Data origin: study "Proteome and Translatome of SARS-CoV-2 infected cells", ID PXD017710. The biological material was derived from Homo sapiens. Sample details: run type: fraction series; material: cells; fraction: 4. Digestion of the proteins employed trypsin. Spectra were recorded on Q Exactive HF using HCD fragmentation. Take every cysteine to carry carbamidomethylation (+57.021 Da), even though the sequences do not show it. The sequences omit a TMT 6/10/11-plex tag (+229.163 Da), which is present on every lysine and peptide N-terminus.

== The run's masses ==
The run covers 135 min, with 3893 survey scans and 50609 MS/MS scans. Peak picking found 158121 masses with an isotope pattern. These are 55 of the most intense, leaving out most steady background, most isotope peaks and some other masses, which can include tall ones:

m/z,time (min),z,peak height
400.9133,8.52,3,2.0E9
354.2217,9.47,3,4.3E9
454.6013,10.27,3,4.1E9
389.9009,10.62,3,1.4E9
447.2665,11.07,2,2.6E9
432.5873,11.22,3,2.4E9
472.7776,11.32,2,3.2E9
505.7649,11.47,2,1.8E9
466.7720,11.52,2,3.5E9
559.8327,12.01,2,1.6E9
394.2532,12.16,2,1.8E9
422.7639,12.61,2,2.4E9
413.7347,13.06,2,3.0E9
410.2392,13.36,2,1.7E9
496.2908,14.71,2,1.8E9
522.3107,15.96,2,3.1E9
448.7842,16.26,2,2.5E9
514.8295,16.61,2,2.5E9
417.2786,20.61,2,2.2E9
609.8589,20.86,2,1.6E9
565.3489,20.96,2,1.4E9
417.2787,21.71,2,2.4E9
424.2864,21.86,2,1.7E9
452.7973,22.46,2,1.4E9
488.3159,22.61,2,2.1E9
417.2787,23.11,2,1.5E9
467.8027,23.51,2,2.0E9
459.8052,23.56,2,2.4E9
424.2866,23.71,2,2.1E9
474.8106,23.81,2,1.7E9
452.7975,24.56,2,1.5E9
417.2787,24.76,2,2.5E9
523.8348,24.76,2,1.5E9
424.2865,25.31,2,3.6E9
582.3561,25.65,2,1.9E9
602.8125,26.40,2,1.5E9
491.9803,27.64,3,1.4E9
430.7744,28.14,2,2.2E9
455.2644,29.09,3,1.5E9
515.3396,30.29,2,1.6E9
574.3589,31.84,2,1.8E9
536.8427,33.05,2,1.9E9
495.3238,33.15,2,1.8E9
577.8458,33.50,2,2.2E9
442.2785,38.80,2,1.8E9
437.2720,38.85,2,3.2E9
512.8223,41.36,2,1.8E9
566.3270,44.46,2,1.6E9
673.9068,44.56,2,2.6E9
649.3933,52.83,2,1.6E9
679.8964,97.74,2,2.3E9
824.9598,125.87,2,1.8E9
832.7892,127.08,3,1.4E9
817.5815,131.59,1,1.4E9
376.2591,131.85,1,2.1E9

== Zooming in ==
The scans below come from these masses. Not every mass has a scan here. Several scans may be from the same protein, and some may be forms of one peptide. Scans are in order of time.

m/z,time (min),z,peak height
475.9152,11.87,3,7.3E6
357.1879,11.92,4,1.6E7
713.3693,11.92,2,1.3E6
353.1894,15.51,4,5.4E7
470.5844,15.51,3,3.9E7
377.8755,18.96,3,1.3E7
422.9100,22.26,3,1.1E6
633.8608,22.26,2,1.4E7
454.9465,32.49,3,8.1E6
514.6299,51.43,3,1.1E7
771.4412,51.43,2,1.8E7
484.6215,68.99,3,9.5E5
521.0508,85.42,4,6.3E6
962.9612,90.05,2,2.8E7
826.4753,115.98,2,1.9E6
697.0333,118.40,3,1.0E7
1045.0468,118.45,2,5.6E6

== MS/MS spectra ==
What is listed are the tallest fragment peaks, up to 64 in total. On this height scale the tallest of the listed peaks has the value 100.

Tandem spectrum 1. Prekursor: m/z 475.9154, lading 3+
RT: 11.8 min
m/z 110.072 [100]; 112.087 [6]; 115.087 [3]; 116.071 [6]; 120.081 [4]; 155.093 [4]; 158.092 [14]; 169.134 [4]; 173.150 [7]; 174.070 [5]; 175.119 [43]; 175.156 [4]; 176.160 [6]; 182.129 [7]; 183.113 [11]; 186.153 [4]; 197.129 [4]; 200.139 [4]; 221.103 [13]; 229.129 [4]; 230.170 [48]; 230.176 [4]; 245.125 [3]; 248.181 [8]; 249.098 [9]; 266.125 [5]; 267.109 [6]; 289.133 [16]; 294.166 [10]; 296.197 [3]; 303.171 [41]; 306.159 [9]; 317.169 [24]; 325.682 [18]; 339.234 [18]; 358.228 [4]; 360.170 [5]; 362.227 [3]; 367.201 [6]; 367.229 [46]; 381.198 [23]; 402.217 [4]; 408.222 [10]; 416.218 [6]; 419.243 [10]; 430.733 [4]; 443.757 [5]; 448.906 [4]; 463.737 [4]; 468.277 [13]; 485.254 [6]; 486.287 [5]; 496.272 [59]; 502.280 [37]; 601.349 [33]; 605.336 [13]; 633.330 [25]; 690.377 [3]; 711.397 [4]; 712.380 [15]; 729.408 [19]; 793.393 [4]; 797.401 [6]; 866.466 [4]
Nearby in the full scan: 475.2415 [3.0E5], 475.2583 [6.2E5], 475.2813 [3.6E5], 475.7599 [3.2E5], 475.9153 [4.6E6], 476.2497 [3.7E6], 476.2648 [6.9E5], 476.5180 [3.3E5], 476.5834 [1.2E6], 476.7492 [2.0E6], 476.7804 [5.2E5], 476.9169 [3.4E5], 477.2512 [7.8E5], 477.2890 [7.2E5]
Putative peptide: HEHQVM[+15.9949]LMR 99%
Assigned peaks: 110.072 is imm(H); 496.272 is b2+; 230.170 is whole tag; 367.229 is b1+; 175.119 is y1+; 502.280 is y4-CH4SO+; 601.349 is y5-CH4SO+; 633.330 is b3+; 317.169 is b3++; 381.198 is b4++; 729.408 is y6-CH4SO+; 339.234 is a1+; 289.133 is y2-NH3+; 158.092 is y1-NH3+; 605.336 is a3+; 468.277 is a2+; 419.243 is y3+; 249.098 is int EH-H2O; 306.159 is y2+; 267.109 is int EH; 112.087 is imm(R-NH3); 266.125 is int HQ; 866.466 is y7-CH4SO+; 402.217 is y3-NH3+; 430.733 is b5++

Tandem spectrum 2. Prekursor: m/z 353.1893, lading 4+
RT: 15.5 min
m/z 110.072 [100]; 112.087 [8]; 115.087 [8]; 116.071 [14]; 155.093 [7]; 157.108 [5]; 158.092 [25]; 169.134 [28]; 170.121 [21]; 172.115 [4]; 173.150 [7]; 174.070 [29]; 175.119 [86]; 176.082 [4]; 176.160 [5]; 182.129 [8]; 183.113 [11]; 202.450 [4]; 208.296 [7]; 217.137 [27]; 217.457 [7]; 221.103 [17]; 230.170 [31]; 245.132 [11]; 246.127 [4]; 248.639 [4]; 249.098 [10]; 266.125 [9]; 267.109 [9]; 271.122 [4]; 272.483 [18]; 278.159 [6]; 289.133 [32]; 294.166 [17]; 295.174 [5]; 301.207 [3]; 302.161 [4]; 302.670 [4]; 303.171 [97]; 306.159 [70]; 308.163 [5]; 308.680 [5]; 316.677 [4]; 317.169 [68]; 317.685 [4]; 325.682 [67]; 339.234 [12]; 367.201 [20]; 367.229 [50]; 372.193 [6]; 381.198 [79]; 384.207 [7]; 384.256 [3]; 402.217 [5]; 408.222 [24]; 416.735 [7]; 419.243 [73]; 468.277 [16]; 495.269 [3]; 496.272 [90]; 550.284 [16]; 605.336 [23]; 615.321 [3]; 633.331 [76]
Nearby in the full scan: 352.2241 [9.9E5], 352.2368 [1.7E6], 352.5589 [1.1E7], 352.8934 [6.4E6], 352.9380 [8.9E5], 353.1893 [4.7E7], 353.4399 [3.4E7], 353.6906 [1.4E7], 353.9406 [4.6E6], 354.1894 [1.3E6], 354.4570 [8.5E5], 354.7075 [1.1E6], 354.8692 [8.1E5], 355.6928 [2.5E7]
Relative to scan 1, this peptide measures about 16.00 Da lighter. Shared peaks include scan 1's b1+, b2+, b3+, b3++, b4++, y1+, y2+ and y3+.
Putative peptide: HEHQVMLMR 99%
Assigned peaks: 110.072 is imm(H); 496.272 is b2+; 175.119 is y1+; 381.198 is b4++; 633.331 is b3+; 419.243 is y3+; 306.159 is y2+; 317.169 is b3++; 367.229 is b1+; 289.133 is y2-NH3+; 230.170 is whole tag; 217.137 is int ML-CO; 158.092 is y1-NH3+; 605.336 is a3+; 550.284 is y4+; 468.277 is a2+; 339.234 is a1+; 245.132 is int ML; 249.098 is int EH-H2O; 267.109 is int EH; 266.125 is int HQ; 112.087 is imm(R-NH3); 372.193 is b4-H2O++; 308.163 is b3-H2O++; 157.108 is y1-H2O+; 402.217 is y3-NH3+; 248.639 is b2++; 615.321 is b3-H2O+

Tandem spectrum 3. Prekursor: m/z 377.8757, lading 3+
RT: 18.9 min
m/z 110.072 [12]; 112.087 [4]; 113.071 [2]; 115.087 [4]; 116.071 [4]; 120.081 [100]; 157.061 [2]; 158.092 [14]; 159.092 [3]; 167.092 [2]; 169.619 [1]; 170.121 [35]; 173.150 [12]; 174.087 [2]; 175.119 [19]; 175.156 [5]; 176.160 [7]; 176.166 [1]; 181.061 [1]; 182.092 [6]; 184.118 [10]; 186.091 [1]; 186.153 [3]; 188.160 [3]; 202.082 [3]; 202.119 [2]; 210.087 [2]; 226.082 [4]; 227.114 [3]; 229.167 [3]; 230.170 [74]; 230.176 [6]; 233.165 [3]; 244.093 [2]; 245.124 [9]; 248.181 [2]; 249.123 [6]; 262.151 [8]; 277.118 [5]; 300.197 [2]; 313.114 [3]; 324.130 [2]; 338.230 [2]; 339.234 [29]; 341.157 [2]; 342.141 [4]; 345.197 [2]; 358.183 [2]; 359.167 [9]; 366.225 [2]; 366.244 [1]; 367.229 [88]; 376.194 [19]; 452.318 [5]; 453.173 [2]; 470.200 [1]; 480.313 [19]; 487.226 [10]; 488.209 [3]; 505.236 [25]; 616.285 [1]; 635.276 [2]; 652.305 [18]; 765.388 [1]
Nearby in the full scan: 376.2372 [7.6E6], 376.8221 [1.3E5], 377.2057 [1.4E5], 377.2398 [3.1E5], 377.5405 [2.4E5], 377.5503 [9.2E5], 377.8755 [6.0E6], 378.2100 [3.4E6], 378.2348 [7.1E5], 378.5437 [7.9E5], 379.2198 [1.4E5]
Putative peptide: HLFENSR 99%
Assigned peaks: 120.081 is imm(F); 367.229 is b1+; 230.170 is whole tag; 339.234 is a1+; 505.236 is y4+; 175.119 is y1+; 376.194 is y3+; 480.313 is b2+; 652.305 is y5+; 158.092 is y1-NH3+; 110.072 is imm(H); 487.226 is y4-H2O+; 184.118 is b1++; 359.167 is y3-NH3+; 245.124 is y2-NH3+; 262.151 is y2+; 249.123 is int FE-CO; 277.118 is int FE; 452.318 is a2+; 112.087 is imm(R-NH3); 226.082 is int EN-H2O; 202.082 is int NS; 488.209 is y4-NH3+; 358.183 is y3-H2O+; 244.093 is int EN; 635.276 is y5-NH3+; 174.087 is int NS-CO; 765.388 is y6+

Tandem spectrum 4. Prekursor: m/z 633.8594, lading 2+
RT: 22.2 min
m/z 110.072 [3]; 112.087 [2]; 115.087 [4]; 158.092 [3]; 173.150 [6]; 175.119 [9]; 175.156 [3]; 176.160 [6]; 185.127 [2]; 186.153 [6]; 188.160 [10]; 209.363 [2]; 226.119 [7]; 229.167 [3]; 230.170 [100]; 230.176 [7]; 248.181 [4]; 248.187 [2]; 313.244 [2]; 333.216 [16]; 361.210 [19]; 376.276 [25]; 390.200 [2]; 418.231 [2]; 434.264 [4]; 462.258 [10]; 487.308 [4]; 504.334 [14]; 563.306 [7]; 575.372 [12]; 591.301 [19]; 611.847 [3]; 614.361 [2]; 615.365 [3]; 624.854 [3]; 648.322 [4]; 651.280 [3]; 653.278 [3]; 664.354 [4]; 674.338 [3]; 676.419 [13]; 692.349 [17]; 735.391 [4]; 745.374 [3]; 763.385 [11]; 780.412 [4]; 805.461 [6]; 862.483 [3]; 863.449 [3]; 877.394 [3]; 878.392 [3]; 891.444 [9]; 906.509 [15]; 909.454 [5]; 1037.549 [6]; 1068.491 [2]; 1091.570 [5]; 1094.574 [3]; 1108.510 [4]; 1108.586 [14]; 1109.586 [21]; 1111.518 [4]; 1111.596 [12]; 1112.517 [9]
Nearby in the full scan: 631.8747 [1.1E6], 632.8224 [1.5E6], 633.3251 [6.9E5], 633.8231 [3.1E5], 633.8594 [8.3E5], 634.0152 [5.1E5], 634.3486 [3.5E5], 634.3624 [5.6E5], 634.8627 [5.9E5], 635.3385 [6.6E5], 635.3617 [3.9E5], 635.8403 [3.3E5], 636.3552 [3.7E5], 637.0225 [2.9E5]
Putative peptide: MTETAQK 99%
Assigned peaks: 230.170 is whole tag; 376.276 is y1+; 361.210 is b1+; 591.301 is b3+; 692.349 is b4+; 333.216 is a1+; 906.509 is y6+; 504.334 is y2+; 676.419 is y4+; 575.372 is y3+; 763.385 is b5+; 462.258 is b2+; 891.444 is b6+; 563.306 is a3+; 805.461 is y5+; 735.391 is a5+; 664.354 is a4+; 487.308 is y2-NH3+; 434.264 is a2+; 863.449 is a6+; 674.338 is b4-H2O+; 745.374 is b5-H2O+; 624.854 is precursor-H2O++

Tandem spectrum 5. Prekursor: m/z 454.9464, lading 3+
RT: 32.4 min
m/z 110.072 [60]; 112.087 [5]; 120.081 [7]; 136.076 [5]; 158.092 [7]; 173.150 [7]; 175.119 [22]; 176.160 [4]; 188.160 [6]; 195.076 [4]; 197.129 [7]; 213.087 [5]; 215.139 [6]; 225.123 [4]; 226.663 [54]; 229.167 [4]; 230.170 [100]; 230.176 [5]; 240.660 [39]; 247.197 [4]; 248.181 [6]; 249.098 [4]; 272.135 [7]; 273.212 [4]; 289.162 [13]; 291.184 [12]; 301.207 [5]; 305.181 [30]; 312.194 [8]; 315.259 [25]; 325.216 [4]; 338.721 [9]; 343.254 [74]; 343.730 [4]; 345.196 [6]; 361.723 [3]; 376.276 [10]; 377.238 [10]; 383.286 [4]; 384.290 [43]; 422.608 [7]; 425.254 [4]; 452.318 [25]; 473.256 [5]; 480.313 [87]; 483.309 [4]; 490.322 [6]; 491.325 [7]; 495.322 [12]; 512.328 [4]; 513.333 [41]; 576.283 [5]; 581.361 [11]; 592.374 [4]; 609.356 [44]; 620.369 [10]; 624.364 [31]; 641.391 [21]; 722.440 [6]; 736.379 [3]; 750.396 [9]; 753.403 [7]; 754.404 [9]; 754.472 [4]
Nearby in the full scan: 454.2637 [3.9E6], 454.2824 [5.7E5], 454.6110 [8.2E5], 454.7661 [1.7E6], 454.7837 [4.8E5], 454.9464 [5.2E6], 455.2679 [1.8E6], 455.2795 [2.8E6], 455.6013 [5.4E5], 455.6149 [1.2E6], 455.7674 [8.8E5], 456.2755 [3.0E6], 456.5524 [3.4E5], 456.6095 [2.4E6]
Putative peptide: IHELQHK 30% or IHLEQHK 20% or none of these 50%
Two adjacent residues could be the other way round.
Assigned peaks (best match): 230.170 is whole tag; 480.313 is b2+; 343.254 is b1+; 110.072 is imm(H); 609.356 is b3+; 513.333 is y2+; 240.660 is b2++; 624.364 is y3-NH3+; 305.181 is b3++; 315.259 is a1+; 452.318 is a2+; 641.391 is y3+; 495.322 is y2-H2O+; 581.361 is a3+; 376.276 is y1+; 722.440 is b4+; 754.472 is y4+; 361.723 is b4++

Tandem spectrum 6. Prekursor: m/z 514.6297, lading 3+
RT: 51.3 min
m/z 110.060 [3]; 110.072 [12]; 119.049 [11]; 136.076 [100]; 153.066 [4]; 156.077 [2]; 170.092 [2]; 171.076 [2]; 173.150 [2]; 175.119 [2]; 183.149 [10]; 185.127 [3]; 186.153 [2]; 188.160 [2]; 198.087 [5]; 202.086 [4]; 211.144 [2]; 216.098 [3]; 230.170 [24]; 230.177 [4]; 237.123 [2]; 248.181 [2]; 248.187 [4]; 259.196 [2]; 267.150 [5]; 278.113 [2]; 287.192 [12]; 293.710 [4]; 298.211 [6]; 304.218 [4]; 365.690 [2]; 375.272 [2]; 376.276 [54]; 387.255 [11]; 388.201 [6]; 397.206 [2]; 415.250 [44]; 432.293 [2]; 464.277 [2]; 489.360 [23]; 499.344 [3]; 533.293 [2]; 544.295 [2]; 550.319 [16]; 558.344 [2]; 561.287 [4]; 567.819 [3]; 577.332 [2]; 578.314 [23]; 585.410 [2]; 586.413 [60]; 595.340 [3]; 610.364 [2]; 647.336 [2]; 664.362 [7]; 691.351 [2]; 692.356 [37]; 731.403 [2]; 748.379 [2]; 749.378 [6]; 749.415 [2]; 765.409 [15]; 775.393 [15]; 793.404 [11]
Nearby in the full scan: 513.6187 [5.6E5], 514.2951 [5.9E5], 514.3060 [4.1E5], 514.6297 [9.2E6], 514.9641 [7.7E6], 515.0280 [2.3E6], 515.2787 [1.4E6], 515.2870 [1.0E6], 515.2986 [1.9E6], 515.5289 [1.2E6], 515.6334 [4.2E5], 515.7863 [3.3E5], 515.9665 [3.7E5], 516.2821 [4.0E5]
Putative peptide: GQYNTYPIK 99%
Assigned peaks: 136.076 is imm(Y); 586.413 is y3+; 376.276 is y1+; 415.250 is b2+; 692.356 is b4+; 230.170 is whole tag; 489.360 is y2+; 578.314 is b3+; 550.319 is a3+; 775.393 is b5-H2O+; 765.409 is a5+; 287.192 is b1+; 387.255 is a2+; 793.404 is b5+; 183.149 is int PI-CO; 664.362 is a4+; 198.087 is int NT-H2O; 293.710 is y3++; 561.287 is b3-NH3+; 216.098 is int NT; 259.196 is a1+; 211.144 is int PI; 278.113 is int YN

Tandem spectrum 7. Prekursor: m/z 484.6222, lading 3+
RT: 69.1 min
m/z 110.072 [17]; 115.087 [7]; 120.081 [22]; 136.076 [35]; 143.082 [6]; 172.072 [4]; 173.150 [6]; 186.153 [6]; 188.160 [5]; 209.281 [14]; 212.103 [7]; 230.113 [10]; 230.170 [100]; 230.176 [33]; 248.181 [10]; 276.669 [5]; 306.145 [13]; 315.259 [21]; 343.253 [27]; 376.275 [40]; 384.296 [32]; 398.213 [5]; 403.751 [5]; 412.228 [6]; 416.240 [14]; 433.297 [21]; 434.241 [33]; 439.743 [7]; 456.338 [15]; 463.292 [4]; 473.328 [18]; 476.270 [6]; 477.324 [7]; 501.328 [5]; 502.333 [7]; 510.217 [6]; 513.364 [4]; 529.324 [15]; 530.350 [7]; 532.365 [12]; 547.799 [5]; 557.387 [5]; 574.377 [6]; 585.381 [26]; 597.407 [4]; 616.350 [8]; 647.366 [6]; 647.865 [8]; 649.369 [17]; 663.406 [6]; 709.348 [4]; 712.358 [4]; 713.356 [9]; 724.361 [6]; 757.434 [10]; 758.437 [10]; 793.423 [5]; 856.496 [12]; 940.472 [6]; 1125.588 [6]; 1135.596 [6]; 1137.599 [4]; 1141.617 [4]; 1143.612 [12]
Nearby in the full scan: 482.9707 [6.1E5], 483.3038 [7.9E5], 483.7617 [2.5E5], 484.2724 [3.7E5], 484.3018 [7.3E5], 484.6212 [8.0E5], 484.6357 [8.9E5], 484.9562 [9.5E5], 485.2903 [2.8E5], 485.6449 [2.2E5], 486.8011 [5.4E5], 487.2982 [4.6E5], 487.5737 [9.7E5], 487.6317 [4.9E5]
Putative peptide: IIEVGDTPK with a sodium ion in place of a proton (+21.982 Da); the site is not settled 90%
Assigned peaks: 230.170 is whole tag; 376.275 is y1+; 434.241 is y6++; 343.253 is b1+; 585.381 is b3+; 315.259 is a1+; 473.328 is y2+; 456.338 is b2+; 574.377 is y3+; 557.387 is a3+

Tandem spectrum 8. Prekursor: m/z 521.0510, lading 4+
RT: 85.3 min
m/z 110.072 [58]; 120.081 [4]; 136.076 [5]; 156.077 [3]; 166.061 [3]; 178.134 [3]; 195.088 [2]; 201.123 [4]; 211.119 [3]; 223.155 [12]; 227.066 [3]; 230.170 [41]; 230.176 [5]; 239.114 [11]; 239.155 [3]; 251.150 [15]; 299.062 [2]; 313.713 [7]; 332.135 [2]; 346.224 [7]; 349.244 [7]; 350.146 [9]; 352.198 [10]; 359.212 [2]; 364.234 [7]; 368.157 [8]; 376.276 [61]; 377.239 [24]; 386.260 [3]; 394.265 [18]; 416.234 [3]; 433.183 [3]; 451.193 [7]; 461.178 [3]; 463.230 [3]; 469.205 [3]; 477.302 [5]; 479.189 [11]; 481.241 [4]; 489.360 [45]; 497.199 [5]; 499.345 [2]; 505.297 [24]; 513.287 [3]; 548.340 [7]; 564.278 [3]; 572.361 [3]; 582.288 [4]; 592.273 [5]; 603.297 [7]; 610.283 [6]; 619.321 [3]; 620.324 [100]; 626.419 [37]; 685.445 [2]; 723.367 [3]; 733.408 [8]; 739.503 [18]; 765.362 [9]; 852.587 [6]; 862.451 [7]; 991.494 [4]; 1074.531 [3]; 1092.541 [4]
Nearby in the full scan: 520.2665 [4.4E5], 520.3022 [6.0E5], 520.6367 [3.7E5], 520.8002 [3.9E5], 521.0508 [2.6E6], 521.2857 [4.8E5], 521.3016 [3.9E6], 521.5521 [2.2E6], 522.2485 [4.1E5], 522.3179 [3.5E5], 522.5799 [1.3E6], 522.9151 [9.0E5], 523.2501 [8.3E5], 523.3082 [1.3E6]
Putative peptide: FQDIEETHLIHIK 99%
Assigned peaks: 620.324 is b3+; 376.276 is y1+; 110.072 is imm(H); 489.360 is y2+; 230.170 is whole tag; 626.419 is y3+; 377.239 is b1+; 505.297 is b2+; 739.503 is y4+; 251.150 is int HL; 223.155 is int HL-CO; 239.114 is int TH; 352.198 is int THL; 350.146 is int ETH-H2O; 368.157 is int ETH; 733.408 is b4+; 349.244 is a1+; 364.234 is y7+++; 313.713 is y3++; 603.297 is b3-NH3+; 862.451 is b5+; 852.587 is y5+; 497.199 is int EETH; 477.302 is a2+; 1092.541 is b7+; 481.241 is int ETHL; 991.494 is b6+; 120.081 is imm(F); 211.119 is int TH-CO; 1074.531 is b7-H2O+

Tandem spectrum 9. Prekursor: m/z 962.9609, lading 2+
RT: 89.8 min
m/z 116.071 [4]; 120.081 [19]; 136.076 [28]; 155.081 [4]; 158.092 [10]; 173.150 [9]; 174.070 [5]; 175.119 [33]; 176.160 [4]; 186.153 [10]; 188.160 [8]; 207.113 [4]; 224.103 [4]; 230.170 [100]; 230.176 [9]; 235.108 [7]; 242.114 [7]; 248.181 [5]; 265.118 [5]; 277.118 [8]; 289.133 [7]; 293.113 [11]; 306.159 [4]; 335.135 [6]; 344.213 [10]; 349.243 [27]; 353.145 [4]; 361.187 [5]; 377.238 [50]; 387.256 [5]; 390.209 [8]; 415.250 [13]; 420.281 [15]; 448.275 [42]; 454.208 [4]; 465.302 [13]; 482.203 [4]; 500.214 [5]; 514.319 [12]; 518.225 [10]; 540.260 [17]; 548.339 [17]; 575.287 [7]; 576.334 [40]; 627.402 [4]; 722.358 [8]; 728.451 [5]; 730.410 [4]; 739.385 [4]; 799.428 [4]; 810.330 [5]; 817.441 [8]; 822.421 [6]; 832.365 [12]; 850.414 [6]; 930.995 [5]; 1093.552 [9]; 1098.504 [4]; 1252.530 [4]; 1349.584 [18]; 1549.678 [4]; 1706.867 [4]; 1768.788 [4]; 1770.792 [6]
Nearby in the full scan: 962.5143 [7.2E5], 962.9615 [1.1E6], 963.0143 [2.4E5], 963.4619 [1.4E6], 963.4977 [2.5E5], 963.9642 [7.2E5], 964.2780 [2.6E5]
Putative peptide: FAQPGSFEYEYAMR 99%
Assigned peaks: 230.170 is whole tag; 377.238 is b1+; 448.275 is b2+; 576.334 is b3+; 175.119 is y1+; 136.076 is imm(Y); 349.243 is a1+; 120.081 is imm(F); 1349.584 is y11+; 540.260 is y4+; 548.339 is a3+; 420.281 is a2+; 832.365 is y6+; 293.113 is int EY; 158.092 is y1-NH3+; 518.225 is int PGSFE; 1093.552 is b8+; 277.118 is int FE; 817.441 is b6+; 289.133 is y2-NH3+; 242.114 is int PGS; 235.108 is int SF; 265.118 is int EY-CO; 224.103 is int PGS-H2O; 155.081 is int PG; 207.113 is int SF-CO; 1252.530 is y10+; 799.428 is b6-H2O+; 306.159 is y2+; 730.410 is b5+

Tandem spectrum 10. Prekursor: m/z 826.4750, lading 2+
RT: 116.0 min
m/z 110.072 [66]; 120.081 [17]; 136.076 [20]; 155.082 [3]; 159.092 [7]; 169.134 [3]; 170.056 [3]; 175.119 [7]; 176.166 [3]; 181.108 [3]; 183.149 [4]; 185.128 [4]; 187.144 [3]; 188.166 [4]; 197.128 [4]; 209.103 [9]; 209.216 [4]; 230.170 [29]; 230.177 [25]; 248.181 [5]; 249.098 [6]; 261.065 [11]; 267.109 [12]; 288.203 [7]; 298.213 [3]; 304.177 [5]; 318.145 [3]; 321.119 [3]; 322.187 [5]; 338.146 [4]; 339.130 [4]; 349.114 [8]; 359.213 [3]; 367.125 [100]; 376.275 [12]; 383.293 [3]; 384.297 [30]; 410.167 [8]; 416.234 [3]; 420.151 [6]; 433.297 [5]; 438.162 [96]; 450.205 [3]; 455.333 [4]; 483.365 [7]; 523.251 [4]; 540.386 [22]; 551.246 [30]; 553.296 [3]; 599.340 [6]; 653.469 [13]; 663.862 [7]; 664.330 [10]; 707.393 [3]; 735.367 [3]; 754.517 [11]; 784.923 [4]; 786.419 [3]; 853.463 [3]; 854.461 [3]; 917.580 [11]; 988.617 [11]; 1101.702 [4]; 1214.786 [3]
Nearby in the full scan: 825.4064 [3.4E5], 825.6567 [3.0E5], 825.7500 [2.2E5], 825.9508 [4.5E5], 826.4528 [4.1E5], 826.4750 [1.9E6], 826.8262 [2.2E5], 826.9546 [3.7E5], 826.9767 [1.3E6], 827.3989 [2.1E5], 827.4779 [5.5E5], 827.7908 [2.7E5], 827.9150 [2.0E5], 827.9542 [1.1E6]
Putative peptide: no peptide assigned

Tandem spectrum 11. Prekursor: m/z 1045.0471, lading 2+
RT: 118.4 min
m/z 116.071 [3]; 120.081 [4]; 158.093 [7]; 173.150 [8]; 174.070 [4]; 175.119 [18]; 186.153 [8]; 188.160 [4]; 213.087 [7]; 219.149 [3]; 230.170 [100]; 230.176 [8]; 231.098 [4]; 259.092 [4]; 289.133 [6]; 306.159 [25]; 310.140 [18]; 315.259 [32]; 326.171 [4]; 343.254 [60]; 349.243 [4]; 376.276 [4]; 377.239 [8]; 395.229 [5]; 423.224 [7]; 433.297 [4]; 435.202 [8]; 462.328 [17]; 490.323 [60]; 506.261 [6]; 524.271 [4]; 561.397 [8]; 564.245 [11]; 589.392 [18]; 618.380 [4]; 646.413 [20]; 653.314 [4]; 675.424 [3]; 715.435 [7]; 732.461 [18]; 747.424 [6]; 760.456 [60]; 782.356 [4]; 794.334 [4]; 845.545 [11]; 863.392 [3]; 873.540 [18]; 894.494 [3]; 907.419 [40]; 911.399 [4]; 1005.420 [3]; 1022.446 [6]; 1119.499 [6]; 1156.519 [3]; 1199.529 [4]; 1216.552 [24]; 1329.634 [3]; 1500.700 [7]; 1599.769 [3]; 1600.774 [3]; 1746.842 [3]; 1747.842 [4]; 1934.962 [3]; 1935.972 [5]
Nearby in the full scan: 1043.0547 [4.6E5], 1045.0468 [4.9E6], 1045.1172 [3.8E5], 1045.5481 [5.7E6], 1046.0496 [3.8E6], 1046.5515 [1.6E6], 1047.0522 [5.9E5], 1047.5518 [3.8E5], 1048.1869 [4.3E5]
Putative peptide: LFVGNLPPDITEEEMR 99%
Assigned peaks: 230.170 is whole tag; 760.456 is b5+; 343.254 is b1+; 490.323 is b2+; 907.419 is y7+; 315.259 is a1+; 306.159 is y2+; 1216.552 is y10+; 646.413 is b4+; 175.119 is y1+; 732.461 is a5+; 589.392 is b3+; 310.140 is int PPD; 873.540 is b6+; 462.328 is a2+; 564.245 is y4+; 845.545 is a6+; 435.202 is y3+; 561.397 is a3+; 423.224 is int LPPD; 213.087 is int PD; 1500.700 is y13+; 158.093 is y1-NH3+; 1119.499 is y9+; 289.133 is y2-NH3+; 1022.446 is y8+; 794.334 is y6+; 120.081 is imm(F); 653.314 is int PPDITE; 259.092 is int EE; 1199.529 is y10-NH3+; 1747.842 is y15+ isotope; 231.098 is int TE; 524.271 is int PPDIT; 326.171 is int PDI; 1005.420 is y8-NH3+; 1329.634 is y11+; 1746.842 is y15+; 1600.774 is y14+ isotope; 1599.769 is y14+

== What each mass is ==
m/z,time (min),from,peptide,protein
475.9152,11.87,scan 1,HEHQVM[+15.9949]LMR,NONO
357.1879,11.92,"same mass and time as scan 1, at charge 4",HEHQVM[+15.9949]LMR,NONO
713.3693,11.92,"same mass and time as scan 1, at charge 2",HEHQVM[+15.9949]LMR,NONO
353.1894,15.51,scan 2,HEHQVMLMR,NONO
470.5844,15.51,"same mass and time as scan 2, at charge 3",HEHQVMLMR,NONO
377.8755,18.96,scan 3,HLFENSR,ATAD1
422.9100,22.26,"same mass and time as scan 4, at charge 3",MTETAQK,FCHO2
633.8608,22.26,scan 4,MTETAQK,FCHO2
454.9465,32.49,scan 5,IHELQHK (only a guess),-
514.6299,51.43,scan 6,GQYNTYPIK,SEC61A1
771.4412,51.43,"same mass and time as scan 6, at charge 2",GQYNTYPIK,SEC61A1
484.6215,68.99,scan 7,"IIEVGDTPK, carrying a sodium ion in place of a proton (+21.982 Da) at an undetermined site",SEC61A1 (or a close relative)
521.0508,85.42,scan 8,FQDIEETHLIHIK,FCHO2
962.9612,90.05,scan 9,FAQPGSFEYEYAMR,NONO
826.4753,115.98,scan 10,unlabelled,-
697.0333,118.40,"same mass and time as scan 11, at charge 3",LFVGNLPPDITEEEMR,NONO
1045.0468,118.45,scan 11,LFVGNLPPDITEEEMR,NONO

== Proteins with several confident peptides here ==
- Scans 1, 2, 9 and 11: 3 peptides of Non-POU domain-containing octamer-binding protein (NONO, Q15233). These scans cover residues 76-91, 257-270 and 305-313 of its 471 residues.
- Scans 4 and 8: 2 peptides of F-BAR domain only protein 2 (FCHO2, Q0JRZ9). These scans cover residues 195-214 of its 810 residues.
- Scans 6 and 7: 2 peptides of Protein transport protein Sec61 subunit alpha isoform 1 (SEC61A1, P61619). These scans cover residues 99-107 and 274-282 of its 476 residues. 1 of the peptides could also come from a close relative.